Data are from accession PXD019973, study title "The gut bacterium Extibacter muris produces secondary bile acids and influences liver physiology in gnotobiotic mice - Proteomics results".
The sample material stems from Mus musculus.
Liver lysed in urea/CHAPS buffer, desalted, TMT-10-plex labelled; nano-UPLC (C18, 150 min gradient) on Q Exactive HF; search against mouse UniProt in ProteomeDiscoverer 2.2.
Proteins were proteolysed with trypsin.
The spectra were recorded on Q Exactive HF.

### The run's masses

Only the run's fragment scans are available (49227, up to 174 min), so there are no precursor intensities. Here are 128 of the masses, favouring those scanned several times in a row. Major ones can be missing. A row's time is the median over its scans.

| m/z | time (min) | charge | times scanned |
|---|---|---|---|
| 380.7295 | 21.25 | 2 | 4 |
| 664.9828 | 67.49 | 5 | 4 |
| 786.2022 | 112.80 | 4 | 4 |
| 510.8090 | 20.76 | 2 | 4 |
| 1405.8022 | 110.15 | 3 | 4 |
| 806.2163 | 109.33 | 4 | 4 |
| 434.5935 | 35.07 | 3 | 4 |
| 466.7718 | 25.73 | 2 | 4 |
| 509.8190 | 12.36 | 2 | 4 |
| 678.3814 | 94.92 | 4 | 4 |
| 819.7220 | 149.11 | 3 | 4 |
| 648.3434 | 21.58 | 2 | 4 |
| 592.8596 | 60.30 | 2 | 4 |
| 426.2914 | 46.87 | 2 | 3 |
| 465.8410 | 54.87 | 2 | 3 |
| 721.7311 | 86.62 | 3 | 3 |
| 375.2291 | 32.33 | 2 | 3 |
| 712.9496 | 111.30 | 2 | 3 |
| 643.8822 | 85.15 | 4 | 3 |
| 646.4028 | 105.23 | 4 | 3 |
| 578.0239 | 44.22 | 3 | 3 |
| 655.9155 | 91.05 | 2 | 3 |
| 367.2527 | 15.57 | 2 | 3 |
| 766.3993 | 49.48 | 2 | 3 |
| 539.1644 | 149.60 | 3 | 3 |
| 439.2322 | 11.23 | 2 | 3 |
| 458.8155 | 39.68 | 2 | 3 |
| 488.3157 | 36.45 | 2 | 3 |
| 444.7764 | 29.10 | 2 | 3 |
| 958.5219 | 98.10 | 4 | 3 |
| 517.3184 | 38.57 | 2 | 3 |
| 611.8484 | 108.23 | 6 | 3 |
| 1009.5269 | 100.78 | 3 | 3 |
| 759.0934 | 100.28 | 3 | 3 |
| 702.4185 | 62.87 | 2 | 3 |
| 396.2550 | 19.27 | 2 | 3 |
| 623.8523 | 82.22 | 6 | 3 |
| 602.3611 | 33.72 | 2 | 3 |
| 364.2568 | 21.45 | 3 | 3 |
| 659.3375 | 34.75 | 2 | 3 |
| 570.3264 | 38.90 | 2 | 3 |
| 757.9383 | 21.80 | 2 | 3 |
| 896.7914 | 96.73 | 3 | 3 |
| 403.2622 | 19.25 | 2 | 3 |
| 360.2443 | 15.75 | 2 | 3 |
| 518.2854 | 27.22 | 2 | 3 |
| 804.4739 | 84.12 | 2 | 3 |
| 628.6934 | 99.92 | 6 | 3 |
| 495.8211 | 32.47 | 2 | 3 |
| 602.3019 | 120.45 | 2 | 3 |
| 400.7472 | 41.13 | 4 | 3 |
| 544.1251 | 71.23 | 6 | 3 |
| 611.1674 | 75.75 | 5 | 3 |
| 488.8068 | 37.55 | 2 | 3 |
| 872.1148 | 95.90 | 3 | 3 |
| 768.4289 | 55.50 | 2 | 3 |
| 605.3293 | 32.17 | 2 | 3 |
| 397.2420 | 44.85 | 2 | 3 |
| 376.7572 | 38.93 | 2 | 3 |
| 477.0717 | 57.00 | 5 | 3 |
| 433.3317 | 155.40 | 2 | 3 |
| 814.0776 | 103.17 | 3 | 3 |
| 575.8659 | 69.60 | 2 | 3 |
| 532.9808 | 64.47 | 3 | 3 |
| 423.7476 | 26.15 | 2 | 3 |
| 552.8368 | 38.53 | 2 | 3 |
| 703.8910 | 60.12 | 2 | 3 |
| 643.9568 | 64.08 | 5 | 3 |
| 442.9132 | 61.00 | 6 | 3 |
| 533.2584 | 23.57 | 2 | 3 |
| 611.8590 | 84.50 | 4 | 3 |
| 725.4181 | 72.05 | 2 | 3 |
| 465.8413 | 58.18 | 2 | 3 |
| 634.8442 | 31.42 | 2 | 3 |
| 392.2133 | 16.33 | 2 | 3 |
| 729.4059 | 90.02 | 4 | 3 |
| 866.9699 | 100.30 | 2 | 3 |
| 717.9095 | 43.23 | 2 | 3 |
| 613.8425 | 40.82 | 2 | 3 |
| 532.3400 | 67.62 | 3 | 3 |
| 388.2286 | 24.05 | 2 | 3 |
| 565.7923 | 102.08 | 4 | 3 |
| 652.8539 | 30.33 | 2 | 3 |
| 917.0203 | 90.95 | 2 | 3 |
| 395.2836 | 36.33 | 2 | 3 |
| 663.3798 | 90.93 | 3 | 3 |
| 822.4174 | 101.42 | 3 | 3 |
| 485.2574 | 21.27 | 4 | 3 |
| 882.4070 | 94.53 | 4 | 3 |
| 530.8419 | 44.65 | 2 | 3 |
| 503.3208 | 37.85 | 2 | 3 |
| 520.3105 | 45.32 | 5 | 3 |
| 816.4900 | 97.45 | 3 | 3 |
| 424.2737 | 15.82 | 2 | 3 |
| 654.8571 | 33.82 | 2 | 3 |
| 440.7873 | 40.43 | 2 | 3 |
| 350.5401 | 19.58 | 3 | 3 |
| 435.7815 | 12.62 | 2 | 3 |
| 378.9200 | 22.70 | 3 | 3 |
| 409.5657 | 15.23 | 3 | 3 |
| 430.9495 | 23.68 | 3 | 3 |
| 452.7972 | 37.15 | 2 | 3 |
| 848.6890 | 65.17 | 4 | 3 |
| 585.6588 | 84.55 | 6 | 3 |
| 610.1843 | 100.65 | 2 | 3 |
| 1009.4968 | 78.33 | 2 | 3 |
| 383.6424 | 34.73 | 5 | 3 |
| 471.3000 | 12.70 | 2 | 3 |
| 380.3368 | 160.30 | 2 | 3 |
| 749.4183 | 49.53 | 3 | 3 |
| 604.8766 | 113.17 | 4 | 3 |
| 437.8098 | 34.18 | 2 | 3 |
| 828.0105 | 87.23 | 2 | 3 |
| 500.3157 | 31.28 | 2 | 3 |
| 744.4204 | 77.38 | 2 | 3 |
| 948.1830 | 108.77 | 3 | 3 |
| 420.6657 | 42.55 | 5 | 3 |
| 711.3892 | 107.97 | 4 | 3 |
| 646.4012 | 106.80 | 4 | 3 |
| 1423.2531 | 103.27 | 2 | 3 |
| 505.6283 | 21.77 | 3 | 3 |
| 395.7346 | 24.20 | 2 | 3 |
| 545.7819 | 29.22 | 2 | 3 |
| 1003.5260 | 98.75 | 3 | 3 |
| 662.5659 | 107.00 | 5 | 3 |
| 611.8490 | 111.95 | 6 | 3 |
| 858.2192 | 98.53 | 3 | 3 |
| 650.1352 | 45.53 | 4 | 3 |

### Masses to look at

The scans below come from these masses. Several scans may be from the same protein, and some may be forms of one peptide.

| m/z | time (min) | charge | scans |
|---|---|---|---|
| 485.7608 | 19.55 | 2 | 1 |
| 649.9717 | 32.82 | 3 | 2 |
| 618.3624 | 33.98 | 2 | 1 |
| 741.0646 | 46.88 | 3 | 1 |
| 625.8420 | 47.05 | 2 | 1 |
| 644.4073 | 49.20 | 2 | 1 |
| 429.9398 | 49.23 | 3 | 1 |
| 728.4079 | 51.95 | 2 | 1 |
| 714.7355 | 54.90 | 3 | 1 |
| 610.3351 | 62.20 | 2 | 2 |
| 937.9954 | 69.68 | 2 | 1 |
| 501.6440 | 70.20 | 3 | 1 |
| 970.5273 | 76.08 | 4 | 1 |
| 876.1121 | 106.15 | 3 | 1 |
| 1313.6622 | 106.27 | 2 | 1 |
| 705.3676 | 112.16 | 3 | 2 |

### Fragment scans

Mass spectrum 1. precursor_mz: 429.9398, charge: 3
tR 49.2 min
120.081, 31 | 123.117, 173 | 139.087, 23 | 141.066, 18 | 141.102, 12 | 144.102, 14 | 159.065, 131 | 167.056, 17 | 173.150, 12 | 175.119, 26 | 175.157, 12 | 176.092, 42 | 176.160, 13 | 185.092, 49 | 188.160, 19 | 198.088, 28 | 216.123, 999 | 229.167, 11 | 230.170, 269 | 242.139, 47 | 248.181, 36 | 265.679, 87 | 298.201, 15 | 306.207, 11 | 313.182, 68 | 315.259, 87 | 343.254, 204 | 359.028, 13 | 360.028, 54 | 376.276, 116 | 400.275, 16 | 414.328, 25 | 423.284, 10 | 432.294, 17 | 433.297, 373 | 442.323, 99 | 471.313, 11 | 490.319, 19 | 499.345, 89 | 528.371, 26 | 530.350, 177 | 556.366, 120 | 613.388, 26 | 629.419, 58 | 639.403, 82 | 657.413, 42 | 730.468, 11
Marked peaks: 230.170 whole tag, 265.679 y3^2+, 315.259 a1, 343.254 b1, 376.276 y1, 414.328 a2, 433.297 y2, 442.323 b2, 499.345 b3, 528.371 a4, 530.350 y3, 556.366 b4, 613.388 y4-18, 629.419 a5, 639.403 b5-18, 657.413 b5
Proposed peptide: [TMT6plex]-LVGGTTPGK[TMT6plex]
Match confidence: 99%

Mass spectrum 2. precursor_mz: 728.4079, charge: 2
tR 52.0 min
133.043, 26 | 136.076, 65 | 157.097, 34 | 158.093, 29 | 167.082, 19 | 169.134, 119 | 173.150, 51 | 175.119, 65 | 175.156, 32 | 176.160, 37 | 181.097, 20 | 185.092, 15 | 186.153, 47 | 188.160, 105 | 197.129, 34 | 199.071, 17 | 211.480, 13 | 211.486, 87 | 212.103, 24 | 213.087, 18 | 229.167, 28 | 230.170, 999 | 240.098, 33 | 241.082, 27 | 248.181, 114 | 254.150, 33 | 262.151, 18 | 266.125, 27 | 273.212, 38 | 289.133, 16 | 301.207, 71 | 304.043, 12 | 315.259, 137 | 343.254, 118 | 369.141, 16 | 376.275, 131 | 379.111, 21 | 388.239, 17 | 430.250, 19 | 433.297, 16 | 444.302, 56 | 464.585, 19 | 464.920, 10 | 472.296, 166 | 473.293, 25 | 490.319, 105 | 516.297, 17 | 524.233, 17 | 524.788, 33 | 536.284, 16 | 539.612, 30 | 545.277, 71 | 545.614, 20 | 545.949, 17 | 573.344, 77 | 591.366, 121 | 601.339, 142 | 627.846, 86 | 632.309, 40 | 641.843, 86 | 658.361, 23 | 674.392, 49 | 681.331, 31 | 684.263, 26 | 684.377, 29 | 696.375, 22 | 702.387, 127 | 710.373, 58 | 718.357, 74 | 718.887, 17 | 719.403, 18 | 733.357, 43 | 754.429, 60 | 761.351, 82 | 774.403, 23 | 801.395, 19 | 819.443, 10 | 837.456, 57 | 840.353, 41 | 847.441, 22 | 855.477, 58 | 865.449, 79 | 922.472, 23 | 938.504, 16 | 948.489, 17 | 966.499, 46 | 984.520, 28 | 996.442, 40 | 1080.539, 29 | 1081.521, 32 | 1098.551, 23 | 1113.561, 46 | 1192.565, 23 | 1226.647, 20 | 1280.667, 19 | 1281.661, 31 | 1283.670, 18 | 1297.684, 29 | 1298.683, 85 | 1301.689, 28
Marked peaks: 136.076 imm. Y, 230.170 whole tag, 315.259 a1, 343.254 b1, 376.275 y1, 444.302 a2, 472.296 b2, 473.293 y2-17, 490.319 y2, 573.344 a3, 591.366 y3, 601.339 b3, 674.392 a4, 684.377 b4-18, 702.387 b4, 719.403 p-18^2+, 754.429 y4, 837.456 a5, 847.441 b5-18, 855.477 y5, 865.449 b5, 938.504 a6, 948.489 b6-18, 966.499 b6, 984.520 y6, 1080.539 b7, 1113.561 y7
Proposed peptide: [TMT6plex]-LEETYTNK[TMT6plex]
Match confidence: 99%

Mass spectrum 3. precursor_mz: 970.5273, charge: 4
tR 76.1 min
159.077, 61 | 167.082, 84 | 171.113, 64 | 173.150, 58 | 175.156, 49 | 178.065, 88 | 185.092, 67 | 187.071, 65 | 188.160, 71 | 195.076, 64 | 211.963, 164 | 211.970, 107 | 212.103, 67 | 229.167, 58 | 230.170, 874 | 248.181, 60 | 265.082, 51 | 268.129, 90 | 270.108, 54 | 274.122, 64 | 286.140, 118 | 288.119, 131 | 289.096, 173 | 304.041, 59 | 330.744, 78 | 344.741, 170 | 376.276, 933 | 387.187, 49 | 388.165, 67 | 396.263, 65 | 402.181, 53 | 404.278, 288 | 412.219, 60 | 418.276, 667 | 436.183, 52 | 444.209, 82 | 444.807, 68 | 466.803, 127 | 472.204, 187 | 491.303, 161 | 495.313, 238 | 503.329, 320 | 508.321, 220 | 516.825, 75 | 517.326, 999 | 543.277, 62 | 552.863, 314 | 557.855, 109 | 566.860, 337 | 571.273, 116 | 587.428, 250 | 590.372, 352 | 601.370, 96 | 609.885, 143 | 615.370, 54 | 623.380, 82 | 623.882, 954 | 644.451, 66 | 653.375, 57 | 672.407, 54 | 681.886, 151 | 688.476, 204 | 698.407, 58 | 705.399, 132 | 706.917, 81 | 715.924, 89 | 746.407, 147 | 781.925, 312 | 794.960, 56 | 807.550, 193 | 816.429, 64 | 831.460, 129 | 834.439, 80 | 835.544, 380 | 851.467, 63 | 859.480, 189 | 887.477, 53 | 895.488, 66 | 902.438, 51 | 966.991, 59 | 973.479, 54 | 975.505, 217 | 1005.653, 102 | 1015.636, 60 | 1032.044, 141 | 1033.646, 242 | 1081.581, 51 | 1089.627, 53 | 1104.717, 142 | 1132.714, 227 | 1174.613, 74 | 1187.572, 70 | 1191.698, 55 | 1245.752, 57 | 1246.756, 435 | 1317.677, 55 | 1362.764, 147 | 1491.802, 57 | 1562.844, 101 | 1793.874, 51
Marked peaks: 159.077 int. TG, 167.082 int. PS-18, 171.113 int. VA, 185.092 int. PS, 187.071 int. GE, 212.103 int. NP, 230.170 whole tag, 268.129 int. PST-18, 270.108 int. TGE-18, 274.122 int. IC[Carbamidomethyl], 286.140 int. PST, 288.119 int. TGE, 289.096 int. C[Carbamidomethyl]Q, 344.741 b2^2+, 376.276 y1, 387.187 int. TGEV, 388.165 int. C[Carbamidomethyl]QV, 402.181 int. IC[Carbamidomethyl]Q, 412.219 int. PTVN, 418.276 b3^2+, 466.803 b4^2+, 472.204 int. PSTGE, 491.303 y2, 508.321 b5-18^2+, 517.326 b5^2+, 557.855 b6-18^2+, 566.860 b6^2+, 571.273 int. PSTGEV, 587.428 b1, 590.372 y3, 615.370 b7-17^2+, 623.882 b7^2+, 653.375 y7^2+, 672.407 b8^2+, 681.886 y8^2+, 688.476 b2, 705.399 y4, 706.917 b9-18^2+, 715.924 b9^2+, 746.407 y9^2+, 781.925 y10^2+, 794.960 b11^2+, 807.550 a3, 816.429 y5-18, 831.460 y11^2+, 834.439 y5, 835.544 b3, 859.480 b12^2+, 895.488 y12^2+, 966.991 y13-17^2+, 975.505 y13^2+, 1005.653 a5, 1015.636 b5-18, 1032.044 y14^2+, 1033.646 b5, 1081.581 y15^2+, 1104.717 a6, 1132.714 b6, 1174.613 y17^2+, 1191.698 y6, 1246.756 b7, 1362.764 y8, 1491.802 y9, 1562.844 y10
Proposed peptide: [TMT6plex]-K[TMT6plex]TFPTVNPSTGEVIC[Carbamidomethyl]QVAEGNK[TMT6plex]EDVDK[TMT6plex]
Match confidence: 99%

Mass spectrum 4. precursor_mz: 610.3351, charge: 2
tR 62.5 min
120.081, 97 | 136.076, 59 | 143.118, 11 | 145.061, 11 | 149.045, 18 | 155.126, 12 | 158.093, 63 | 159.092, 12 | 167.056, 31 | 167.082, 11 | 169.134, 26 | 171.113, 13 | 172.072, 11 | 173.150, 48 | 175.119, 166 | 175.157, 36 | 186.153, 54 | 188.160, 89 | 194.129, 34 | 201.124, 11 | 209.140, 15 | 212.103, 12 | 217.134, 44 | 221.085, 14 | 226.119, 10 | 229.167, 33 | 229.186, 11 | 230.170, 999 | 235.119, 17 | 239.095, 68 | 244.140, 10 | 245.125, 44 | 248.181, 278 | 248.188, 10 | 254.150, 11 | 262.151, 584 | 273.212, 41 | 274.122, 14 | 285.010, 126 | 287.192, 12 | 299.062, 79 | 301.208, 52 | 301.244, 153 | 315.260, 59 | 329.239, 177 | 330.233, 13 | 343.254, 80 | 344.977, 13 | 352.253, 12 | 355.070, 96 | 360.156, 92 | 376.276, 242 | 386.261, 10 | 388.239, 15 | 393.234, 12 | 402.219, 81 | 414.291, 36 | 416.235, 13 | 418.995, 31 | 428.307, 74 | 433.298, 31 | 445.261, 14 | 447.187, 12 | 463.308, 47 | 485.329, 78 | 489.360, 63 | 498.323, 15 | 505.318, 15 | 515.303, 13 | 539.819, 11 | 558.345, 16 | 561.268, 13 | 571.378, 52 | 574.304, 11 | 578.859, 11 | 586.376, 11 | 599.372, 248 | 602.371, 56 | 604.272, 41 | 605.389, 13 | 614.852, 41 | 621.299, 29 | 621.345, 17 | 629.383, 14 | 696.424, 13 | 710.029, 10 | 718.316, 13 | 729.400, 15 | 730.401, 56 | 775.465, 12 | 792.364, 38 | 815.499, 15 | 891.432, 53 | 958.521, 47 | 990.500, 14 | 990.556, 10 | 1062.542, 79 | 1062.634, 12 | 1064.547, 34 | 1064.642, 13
Marked peaks: 120.081 imm. F, 158.093 y1-17, 175.119 y1, 230.170 whole tag, 244.140 y2-18, 245.125 y2-17, 262.151 y2, 301.244 a1, 329.239 b1, 360.156 y3-17, 428.307 b2, 447.187 int. PFDS, 485.329 b3, 571.378 a4, 599.372 b4, 604.272 y5-17, 621.299 y5, 696.424 b5, 718.316 y6-17, 792.364 y7, 891.432 y8, 958.521 b7
Proposed peptide: [TMT6plex]-VVGNPFDSR
Match confidence: 99%

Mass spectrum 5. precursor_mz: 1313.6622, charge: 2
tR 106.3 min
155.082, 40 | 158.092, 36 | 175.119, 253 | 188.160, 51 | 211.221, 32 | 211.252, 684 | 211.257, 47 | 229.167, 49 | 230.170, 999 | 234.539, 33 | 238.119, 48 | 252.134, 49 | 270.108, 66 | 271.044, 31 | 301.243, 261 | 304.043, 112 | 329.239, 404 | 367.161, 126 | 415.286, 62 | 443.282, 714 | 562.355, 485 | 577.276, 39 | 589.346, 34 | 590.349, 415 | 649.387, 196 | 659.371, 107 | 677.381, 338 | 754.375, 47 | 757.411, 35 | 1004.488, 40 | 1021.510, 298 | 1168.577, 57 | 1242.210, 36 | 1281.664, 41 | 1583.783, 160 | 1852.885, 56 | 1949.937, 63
Marked peaks: 155.082 int. PG, 158.092 y1-17, 175.119 y1, 230.170 whole tag, 252.134 int. PPG, 270.108 int. PGD, 301.243 a1, 329.239 b1, 367.161 int. PPGD, 415.286 a2, 443.282 b2, 562.355 a3, 590.349 b3, 649.387 a4, 659.371 b4-18, 677.381 b4, 757.411 b5-17, 1004.488 y8-17, 1021.510 y8, 1168.577 y9, 1281.664 y10, 1583.783 y13, 1852.885 y16, 1949.937 y17
Proposed peptide: [TMT6plex]-VNFSPPGDTSNLFPGTWYLER
Match confidence: 99%

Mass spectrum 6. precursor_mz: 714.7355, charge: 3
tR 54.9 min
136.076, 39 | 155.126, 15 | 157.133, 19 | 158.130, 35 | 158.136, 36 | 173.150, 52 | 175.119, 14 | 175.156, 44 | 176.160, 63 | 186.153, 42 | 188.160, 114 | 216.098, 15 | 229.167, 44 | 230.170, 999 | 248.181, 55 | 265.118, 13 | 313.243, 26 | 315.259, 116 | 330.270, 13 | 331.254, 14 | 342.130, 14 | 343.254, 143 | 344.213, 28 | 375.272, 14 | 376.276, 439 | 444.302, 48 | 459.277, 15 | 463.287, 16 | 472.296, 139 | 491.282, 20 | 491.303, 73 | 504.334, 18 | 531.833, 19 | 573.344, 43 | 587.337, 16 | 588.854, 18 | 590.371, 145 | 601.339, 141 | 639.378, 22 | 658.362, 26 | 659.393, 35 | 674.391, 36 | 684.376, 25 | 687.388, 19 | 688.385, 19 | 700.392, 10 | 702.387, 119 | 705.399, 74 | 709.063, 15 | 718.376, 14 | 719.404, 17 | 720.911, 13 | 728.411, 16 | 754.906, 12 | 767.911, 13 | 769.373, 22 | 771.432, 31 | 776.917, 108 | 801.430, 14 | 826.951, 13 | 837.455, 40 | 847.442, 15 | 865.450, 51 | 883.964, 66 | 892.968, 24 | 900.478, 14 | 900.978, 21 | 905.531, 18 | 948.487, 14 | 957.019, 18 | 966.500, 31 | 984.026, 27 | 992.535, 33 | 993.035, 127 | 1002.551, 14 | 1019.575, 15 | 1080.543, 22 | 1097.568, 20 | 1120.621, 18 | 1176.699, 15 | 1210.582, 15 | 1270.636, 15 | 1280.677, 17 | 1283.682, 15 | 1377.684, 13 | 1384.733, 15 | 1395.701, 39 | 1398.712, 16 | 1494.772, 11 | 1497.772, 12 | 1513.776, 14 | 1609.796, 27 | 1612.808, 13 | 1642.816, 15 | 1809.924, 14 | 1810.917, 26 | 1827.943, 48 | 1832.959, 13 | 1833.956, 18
Compared with scan 2, the neutral mass is about 686.38 Da heavier. Recurring here: scan 2's b1, b2, b3, b4, b5, b6, b7 and y1. Shifted by that mass: that scan's y2 to 1176.699 (y6 here).
Marked peaks: 136.076 imm. Y, 216.098 int. TN, 230.170 whole tag, 265.118 int. TY, 315.259 a1, 343.254 b1, 376.276 y1, 444.302 a2, 472.296 b2, 491.303 y2, 531.833 y5^2+, 573.344 a3, 587.337 int. NK[TMT6plex]D, 588.854 y6^2+, 590.371 y3, 601.339 b3, 639.378 y7^2+, 674.391 a4, 684.376 b4-18, 687.388 y4-18, 688.385 int. TNK[TMT6plex]D, 702.387 b4, 705.399 y4, 709.063 p-17^3+, 719.404 b8^2+, 720.911 y8^2+, 767.911 b9-18^2+, 771.432 y9^2+, 776.917 b9^2+, 826.951 y10-18^2+, 837.455 a5, 847.442 b5-18, 865.450 b5, 883.964 b11^2+, 900.478 y11^2+, 900.978 y11^2+ 13C, 948.487 b6-18, 966.500 b6, 1080.543 b7, 1176.699 y6
Proposed peptide: [TMT6plex]-LEETYTNK[TMT6plex]DVDK[TMT6plex]
Match confidence: 99%

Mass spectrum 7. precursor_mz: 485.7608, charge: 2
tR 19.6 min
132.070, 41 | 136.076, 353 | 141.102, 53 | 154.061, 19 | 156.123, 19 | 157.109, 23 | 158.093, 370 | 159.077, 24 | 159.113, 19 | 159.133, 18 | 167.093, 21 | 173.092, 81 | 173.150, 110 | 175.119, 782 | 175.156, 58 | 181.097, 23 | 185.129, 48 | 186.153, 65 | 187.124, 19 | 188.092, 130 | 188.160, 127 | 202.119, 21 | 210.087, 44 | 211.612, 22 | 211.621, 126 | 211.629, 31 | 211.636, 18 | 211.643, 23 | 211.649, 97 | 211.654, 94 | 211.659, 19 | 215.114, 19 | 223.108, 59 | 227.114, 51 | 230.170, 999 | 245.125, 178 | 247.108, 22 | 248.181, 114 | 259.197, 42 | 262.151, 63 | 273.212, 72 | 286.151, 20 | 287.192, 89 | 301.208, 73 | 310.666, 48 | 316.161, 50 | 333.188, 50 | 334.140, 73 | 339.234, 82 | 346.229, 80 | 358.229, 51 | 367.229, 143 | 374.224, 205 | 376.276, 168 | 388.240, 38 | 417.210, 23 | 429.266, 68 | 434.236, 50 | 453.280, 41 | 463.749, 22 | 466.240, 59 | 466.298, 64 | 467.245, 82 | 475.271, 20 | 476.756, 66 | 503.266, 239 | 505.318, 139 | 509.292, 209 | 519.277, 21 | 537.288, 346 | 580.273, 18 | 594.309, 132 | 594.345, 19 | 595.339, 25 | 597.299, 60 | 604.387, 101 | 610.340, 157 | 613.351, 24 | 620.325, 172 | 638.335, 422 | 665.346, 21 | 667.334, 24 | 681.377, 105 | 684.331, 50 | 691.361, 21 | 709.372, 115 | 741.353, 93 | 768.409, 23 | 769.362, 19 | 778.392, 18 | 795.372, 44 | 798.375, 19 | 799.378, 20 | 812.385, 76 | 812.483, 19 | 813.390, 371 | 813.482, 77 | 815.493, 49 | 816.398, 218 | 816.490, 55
Marked peaks: 136.076 imm. Y, 157.109 y1-18, 158.093 y1-17, 175.119 y1, 230.170 whole tag, 245.125 y2-17, 259.197 a1, 262.151 y2, 287.192 b1, 316.161 y3-17, 333.188 y3, 346.229 a2, 374.224 b2, 417.210 y4-17, 434.236 y4, 476.756 p-18^2+, 509.292 a3, 519.277 b3-18, 537.288 b3, 580.273 y5-17, 597.299 y5, 610.340 a4, 620.325 b4-18, 638.335 b4, 681.377 a5, 684.331 y6, 691.361 b5-18, 709.372 b5, 778.392 b6-18
Proposed peptide: [TMT6plex]-GSYTASR
Match confidence: 99%

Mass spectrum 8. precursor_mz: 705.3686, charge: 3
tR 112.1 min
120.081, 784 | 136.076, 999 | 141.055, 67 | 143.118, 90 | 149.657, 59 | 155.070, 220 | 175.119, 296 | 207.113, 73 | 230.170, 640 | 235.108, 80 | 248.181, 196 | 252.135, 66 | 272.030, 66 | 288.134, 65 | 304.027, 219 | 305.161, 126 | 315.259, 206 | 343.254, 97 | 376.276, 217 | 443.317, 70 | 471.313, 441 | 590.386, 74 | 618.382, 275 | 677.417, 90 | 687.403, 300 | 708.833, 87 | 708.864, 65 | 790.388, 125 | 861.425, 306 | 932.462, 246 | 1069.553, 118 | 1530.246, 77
Marked peaks: 120.081 imm. F, 136.076 imm. Y, 175.119 y1, 207.113 int. FS-28, 230.170 whole tag, 235.108 int. FS, 305.161 y2-17, 315.259 a1, 343.254 b1, 443.317 a3, 471.313 b3, 590.386 a4, 618.382 b4, 687.403 b5-18, 790.388 y6, 861.425 y7, 932.462 y8, 1069.553 b9
Proposed peptide: [TMT6plex]-IGAFSYGSGLAASFFSFR
Match confidence: 90%

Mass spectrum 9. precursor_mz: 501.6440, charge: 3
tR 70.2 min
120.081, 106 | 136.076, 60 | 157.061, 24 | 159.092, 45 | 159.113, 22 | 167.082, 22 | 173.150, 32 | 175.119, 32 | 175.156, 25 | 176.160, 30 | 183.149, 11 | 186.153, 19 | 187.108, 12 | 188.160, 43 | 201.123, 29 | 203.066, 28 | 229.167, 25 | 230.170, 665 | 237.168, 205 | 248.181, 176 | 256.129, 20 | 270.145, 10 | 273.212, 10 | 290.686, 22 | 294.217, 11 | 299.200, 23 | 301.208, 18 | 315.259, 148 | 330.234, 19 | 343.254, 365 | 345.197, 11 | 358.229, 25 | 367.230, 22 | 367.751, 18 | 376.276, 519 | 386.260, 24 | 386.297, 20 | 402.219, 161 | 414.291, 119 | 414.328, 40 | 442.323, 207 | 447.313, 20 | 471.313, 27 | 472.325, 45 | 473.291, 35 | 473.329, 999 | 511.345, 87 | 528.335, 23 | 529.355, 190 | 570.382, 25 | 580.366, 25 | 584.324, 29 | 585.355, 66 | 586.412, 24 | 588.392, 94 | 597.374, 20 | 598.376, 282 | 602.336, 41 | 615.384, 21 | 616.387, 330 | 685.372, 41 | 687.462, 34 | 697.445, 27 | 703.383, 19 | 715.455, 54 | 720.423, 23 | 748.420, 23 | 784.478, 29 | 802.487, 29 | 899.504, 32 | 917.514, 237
Marked peaks: 159.113 int. VS-28, 187.108 int. VS, 203.066 int. SD, 230.170 whole tag, 237.168 y2^2+, 315.259 a1, 343.254 b1, 376.276 y1, 414.328 a2, 442.323 b2, 473.329 y2, 511.345 b3-18, 529.355 b3, 586.412 y3, 588.392 a4, 598.376 b4-18, 616.387 b4, 687.462 a5, 697.445 b5-18, 715.455 b5, 784.478 b6-18, 802.487 b6, 899.504 b7-18, 917.514 b7
Proposed peptide: [TMT6plex]-LVSSVSDLPK[TMT6plex]
Match confidence: 99%

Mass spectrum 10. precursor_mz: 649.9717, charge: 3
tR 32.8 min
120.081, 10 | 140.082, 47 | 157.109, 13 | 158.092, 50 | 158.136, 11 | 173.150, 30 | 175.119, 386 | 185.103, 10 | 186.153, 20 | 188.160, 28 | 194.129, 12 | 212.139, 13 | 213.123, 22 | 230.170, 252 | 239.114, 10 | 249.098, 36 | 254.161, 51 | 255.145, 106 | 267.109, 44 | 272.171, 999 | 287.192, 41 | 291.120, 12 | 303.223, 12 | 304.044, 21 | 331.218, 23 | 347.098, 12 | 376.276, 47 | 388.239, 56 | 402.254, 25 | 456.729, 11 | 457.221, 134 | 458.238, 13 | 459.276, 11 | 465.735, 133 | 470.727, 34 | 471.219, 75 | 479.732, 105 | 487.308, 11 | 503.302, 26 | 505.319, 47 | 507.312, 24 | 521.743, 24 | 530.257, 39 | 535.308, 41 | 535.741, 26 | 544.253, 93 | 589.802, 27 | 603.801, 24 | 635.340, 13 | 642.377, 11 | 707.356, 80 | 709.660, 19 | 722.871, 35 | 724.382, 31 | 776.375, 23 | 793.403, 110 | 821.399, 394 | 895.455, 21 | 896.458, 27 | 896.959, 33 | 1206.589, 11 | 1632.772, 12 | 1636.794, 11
Marked peaks: 120.081 imm. F, 157.109 y1-18, 158.092 y1-17, 175.119 y1, 230.170 whole tag, 239.114 int. HE-28, 249.098 int. HE-18, 254.161 y2-18, 255.145 y2-17, 267.109 int. HE, 272.171 y2, 287.192 b1, 388.239 b2, 470.727 b7-18^2+, 471.219 b7-17^2+, 479.732 b7^2+, 507.312 a3, 535.308 b3, 535.741 b8-17^2+, 544.253 b8^2+, 707.356 b5, 793.403 a6, 821.399 b6
Proposed peptide: [TMT6plex]-GTFDGNHEVSNSSDPR
Match confidence: 99%

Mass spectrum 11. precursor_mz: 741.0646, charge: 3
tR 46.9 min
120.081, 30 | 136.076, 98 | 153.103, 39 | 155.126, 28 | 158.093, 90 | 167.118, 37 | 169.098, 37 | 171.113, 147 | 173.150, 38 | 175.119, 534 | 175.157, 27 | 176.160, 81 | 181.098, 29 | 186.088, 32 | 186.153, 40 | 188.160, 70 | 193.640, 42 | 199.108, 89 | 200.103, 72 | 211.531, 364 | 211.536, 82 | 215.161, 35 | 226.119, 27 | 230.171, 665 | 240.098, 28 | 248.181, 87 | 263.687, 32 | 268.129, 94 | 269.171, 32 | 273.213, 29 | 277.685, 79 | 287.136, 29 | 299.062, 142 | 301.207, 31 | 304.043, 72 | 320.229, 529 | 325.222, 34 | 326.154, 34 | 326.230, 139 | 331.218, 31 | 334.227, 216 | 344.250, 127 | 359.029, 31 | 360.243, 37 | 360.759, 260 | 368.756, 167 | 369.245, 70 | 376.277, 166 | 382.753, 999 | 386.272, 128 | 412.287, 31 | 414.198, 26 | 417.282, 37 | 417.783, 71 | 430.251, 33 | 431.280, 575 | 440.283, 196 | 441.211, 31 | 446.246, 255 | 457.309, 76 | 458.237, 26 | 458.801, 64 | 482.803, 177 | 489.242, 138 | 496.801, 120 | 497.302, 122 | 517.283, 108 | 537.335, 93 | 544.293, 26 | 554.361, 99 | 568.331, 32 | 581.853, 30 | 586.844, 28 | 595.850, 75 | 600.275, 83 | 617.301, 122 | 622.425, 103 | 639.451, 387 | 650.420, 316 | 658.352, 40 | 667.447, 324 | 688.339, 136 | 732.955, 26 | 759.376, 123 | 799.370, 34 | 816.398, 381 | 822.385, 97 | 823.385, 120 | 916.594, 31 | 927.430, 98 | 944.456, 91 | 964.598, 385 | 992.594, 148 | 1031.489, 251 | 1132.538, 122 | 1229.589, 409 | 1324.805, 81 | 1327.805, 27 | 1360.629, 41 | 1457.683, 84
Marked peaks: 158.093 y1-17, 169.098 int. AP, 171.113 int. PT-28, 175.119 y1, 181.098 int. PT-18, 186.088 int. QG, 193.640 b1^2+, 199.108 int. PT, 200.103 int. AQ, 230.171 whole tag, 269.171 b3-17^2+, 277.685 b3^2+, 287.136 y2-17, 325.222 b4-18^2+, 326.154 int. PPM, 334.227 b4^2+, 382.753 b5^2+, 386.272 b1, 414.198 int. PTSQ, 431.280 b6^2+, 440.283 b2-17, 457.309 b2, 489.242 y4, 496.801 b7^2+, 497.302 b7^2+ 13C, 537.335 b3-17, 554.361 b3, 586.844 b9-18^2+, 595.850 b9^2+, 600.275 y5-17, 617.301 y5, 639.451 a4, 650.420 b4-17, 667.447 b4, 688.339 y6, 759.376 y7, 799.370 y8-17, 816.398 y8, 927.430 y9-17, 944.456 y9, 964.598 a7, 992.594 b7, 1031.489 y10, 1132.538 y11, 1229.589 y12, 1360.629 y13, 1457.683 y14
Proposed peptide: [TMT6plex]-RAPLPPMPTSQGAAQGQER
Match confidence: 99%

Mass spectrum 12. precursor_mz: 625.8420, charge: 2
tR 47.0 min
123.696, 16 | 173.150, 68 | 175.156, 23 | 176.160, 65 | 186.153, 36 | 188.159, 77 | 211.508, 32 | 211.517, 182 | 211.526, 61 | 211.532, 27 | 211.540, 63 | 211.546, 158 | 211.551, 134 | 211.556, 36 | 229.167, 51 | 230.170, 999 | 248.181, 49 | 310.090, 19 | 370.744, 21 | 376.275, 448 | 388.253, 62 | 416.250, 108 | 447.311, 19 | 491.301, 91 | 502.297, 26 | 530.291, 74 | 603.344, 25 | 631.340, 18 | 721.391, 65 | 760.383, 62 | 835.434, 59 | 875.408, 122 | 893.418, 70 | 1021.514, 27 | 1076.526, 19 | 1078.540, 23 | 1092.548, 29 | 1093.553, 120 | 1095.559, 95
Marked peaks: 230.170 whole tag, 376.275 y1, 388.253 a1, 416.250 b1, 491.301 y2, 760.383 b5, 835.434 y6, 875.408 b6
Proposed peptide: [TMT6plex]-WADSADK[TMT6plex]
Match confidence: 80%

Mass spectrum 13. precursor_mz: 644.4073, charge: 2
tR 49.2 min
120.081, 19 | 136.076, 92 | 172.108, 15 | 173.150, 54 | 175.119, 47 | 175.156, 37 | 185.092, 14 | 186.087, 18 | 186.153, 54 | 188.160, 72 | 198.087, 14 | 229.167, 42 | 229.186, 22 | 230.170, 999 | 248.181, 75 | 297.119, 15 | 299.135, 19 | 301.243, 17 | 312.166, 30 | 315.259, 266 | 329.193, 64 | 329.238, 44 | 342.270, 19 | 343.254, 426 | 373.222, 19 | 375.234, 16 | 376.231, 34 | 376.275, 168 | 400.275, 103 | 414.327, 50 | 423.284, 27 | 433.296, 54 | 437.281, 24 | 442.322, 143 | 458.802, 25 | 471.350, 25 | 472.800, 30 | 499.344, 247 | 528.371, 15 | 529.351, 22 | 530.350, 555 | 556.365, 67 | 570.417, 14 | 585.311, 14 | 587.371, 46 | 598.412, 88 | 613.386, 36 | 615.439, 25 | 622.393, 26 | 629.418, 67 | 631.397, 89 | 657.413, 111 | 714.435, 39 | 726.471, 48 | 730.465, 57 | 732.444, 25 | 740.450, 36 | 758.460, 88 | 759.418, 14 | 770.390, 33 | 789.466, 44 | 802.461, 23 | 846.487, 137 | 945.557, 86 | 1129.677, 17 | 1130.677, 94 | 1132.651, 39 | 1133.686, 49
The same neutral mass as scan 1, in a different charge state and at about the same time. The peaks in common include scan 1's b1, b2, b3, b4, b5, y1, y2 and y3.
Marked peaks: 230.170 whole tag, 315.259 a1, 343.254 b1, 376.275 y1, 414.327 a2, 433.296 y2, 442.322 b2, 471.350 a3, 499.344 b3, 528.371 a4, 530.350 y3, 556.365 b4, 613.386 y4-18, 629.418 a5, 631.397 y4, 657.413 b5, 714.435 y5-18, 730.465 a6, 732.444 y5, 740.450 b6-18, 758.460 b6, 789.466 y6, 846.487 y7, 945.557 y8
Proposed peptide: [TMT6plex]-LVGGTTPGK[TMT6plex]
Match confidence: 99%

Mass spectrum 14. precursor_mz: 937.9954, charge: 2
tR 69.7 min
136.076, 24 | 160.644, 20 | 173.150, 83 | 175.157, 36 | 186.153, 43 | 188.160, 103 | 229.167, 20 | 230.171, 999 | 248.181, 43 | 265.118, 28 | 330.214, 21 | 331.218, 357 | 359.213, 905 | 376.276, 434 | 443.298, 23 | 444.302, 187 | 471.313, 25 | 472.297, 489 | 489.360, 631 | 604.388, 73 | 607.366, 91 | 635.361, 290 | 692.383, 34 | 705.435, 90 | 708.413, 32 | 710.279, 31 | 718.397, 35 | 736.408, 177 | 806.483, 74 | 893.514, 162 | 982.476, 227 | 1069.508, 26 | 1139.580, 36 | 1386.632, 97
Marked peaks: 136.076 imm. Y, 230.171 whole tag, 265.118 int. YT, 331.218 a1, 359.213 b1, 376.276 y1, 444.302 a2, 472.297 b2, 489.360 y2, 604.388 y3, 607.366 a3, 635.361 b3, 705.435 y4, 708.413 a4, 718.397 b4-18, 736.408 b4, 806.483 y5, 893.514 y6, 982.476 b6, 1069.508 b7, 1139.580 y8, 1386.632 b10
Proposed peptide: [TMT6plex]-EIYTMDSTTDIK[TMT6plex]
Match confidence: 99%

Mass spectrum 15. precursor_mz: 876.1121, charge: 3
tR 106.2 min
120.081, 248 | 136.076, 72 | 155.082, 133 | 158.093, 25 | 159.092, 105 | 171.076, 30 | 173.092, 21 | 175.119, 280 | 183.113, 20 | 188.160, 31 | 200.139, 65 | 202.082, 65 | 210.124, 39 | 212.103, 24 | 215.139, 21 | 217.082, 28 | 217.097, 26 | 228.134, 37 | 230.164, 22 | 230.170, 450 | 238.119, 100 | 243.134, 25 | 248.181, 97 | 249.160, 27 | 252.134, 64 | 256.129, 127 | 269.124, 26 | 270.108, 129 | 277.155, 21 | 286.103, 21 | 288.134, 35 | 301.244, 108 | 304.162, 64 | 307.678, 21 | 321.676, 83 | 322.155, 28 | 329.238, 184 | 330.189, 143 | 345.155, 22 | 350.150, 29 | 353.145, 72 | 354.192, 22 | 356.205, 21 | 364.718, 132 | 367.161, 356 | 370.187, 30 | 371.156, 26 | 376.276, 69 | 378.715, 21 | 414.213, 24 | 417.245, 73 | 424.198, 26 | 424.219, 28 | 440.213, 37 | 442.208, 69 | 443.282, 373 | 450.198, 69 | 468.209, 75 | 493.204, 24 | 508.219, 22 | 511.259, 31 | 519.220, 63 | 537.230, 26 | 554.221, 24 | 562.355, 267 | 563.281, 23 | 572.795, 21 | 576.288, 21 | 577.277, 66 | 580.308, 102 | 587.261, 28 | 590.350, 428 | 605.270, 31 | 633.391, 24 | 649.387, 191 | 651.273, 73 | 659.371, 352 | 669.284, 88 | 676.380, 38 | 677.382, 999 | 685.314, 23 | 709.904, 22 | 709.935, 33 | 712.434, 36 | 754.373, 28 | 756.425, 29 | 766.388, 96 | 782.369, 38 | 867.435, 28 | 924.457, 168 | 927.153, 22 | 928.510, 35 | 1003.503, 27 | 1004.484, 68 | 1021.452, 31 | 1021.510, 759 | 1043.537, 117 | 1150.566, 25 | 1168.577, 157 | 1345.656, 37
The same neutral mass as scan 5, in a different charge state and at about the same time. Shared peaks include that scan's b1, b2, b3, b4, y1, y8 and y9.
Marked peaks: 120.081 imm. F, 136.076 imm. Y, 155.082 int. PG, 158.093 y1-17, 159.092 imm. W, 175.119 y1, 200.139 int. NL-28, 202.082 int. SN, 215.139 int. LE-28, 217.082 int. DT, 228.134 int. NL, 230.170 whole tag, 238.119 int. PGT-18, 243.134 int. LE, 249.160 int. YL-28, 252.134 int. PPG, 256.129 int. PGT, 270.108 int. PGD, 277.155 int. YL, 288.134 int. TW, 301.244 a1, 304.162 y2, 322.155 int. WY-28, 329.238 b1, 345.155 int. GTW, 350.150 int. WY, 367.161 int. PPGD, 371.156 int. PGDT, 417.245 y3, 442.208 int. PGTW, 443.282 b2, 468.209 int. PPGDT, 508.219 int. GTWY, 511.259 y8^2+, 562.355 a3, 563.281 y4-17, 580.308 y4, 590.350 b3, 605.270 int. PGTWY, 649.387 a4, 659.371 b4-18, 677.382 b4, 756.425 b5-18, 766.388 y5, 867.435 y6, 924.457 y7, 928.510 b7, 1003.503 y8-18, 1004.484 y8-17, 1021.510 y8, 1043.537 b8, 1150.566 y9-18, 1168.577 y9, 1345.656 b11
Proposed peptide: [TMT6plex]-VNFSPPGDTSNLFPGTWYLER
Match confidence: 99%

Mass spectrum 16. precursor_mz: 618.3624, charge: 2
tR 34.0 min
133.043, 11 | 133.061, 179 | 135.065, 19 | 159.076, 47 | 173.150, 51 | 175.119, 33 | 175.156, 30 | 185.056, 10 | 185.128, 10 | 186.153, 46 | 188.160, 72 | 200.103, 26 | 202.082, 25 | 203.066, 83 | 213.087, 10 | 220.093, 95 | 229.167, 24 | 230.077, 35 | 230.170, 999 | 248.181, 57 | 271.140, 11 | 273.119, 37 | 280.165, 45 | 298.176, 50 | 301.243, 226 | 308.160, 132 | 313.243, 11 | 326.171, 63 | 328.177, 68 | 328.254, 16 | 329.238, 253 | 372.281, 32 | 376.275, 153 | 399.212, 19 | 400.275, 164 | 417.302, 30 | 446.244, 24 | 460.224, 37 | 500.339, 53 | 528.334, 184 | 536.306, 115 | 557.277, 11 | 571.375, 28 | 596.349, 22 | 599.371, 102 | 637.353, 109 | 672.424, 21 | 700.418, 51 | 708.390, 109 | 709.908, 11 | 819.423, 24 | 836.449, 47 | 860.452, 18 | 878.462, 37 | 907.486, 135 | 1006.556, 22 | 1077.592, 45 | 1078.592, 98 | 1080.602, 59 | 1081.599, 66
Marked peaks: 133.043 imm. C(cam), 230.170 whole tag, 271.140 int. AQA, 301.243 a1, 329.238 b1, 372.281 a2, 376.275 y1, 400.275 b2, 500.339 a3, 528.334 b3, 536.306 y2, 571.375 a4, 599.371 b4, 637.353 y3, 672.424 a5, 700.418 b5, 708.390 y4, 819.423 y5-17, 836.449 y5, 860.452 b6, 907.486 y6
Proposed peptide: [TMT6plex]-VAQATC[Carbamidomethyl]K[TMT6plex]
Match confidence: 99%

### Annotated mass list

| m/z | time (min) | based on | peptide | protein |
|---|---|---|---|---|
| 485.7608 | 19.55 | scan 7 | [TMT6plex]-GSYTASR | Suclg1 |
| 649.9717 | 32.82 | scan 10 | [TMT6plex]-GTFDGNHEVSNSSDPR | Cobll1 |
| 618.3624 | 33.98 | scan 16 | [TMT6plex]-VAQATC[Carbamidomethyl]K[TMT6plex] | Hmgcl |
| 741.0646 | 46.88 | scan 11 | [TMT6plex]-RAPLPPMPTSQGAAQGQER | Cobll1 |
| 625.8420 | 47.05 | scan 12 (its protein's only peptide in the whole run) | [TMT6plex]-WADSADK[TMT6plex] (uncertain) | Mpzl2, if the peptide is right (rests on one peptide) |
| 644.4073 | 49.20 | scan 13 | [TMT6plex]-LVGGTTPGK[TMT6plex] | Suclg1 |
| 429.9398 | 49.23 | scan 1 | [TMT6plex]-LVGGTTPGK[TMT6plex] | Suclg1 |
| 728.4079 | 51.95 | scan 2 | [TMT6plex]-LEETYTNK[TMT6plex] | Hmgcs2 |
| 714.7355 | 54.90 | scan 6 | [TMT6plex]-LEETYTNK[TMT6plex]DVDK[TMT6plex] | Hmgcs2 |
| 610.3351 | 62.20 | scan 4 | [TMT6plex]-VVGNPFDSR | Aldh2 |
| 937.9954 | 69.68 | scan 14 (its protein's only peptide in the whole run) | [TMT6plex]-EIYTMDSTTDIK[TMT6plex] | Lamp1 (rests on one peptide) |
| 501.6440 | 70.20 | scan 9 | [TMT6plex]-LVSSVSDLPK[TMT6plex] | Hmgcs2 |
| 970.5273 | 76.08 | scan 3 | [TMT6plex]-K[TMT6plex]TFPTVNPSTGEVIC[Carbamidomethyl]QVAEGNK[TMT6plex]EDVDK[TMT6plex] | Aldh2 |
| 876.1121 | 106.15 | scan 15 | [TMT6plex]-VNFSPPGDTSNLFPGTWYLER | Hmgcs2 |
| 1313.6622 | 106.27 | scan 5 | [TMT6plex]-VNFSPPGDTSNLFPGTWYLER | Hmgcs2 |
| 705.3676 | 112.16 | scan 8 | [TMT6plex]-IGAFSYGSGLAASFFSFR | Hmgcs2 |

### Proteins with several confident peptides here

- Scans 1, 7 and 13: 2 peptides of Succinate--CoA ligase [ADP/GDP-forming] subunit alpha, mitochondrial (Suclg1, Q9WUM5). These scans cover residues 41-47 and 82-90 of its 346 residues.
- Scans 2, 5, 6, 8, 9 and 15: 5 peptides of Hydroxymethylglutaryl-CoA synthase, mitochondrial (Hmgcs2, P54869). These scans cover residues 343-354, 407-424, 438-447 and 474-494 of its 508 residues.
- Scans 3 and 4: 2 peptides of Aldehyde dehydrogenase, mitochondrial (Aldh2, P47738). These scans cover residues 54-80 and 349-357 of its 519 residues.
- Scans 10 and 11: 2 peptides of Cordon-bleu protein-like 1 (Cobll1, Q3UMF0). These scans cover residues 338-356 and 695-710 of its 1273 residues.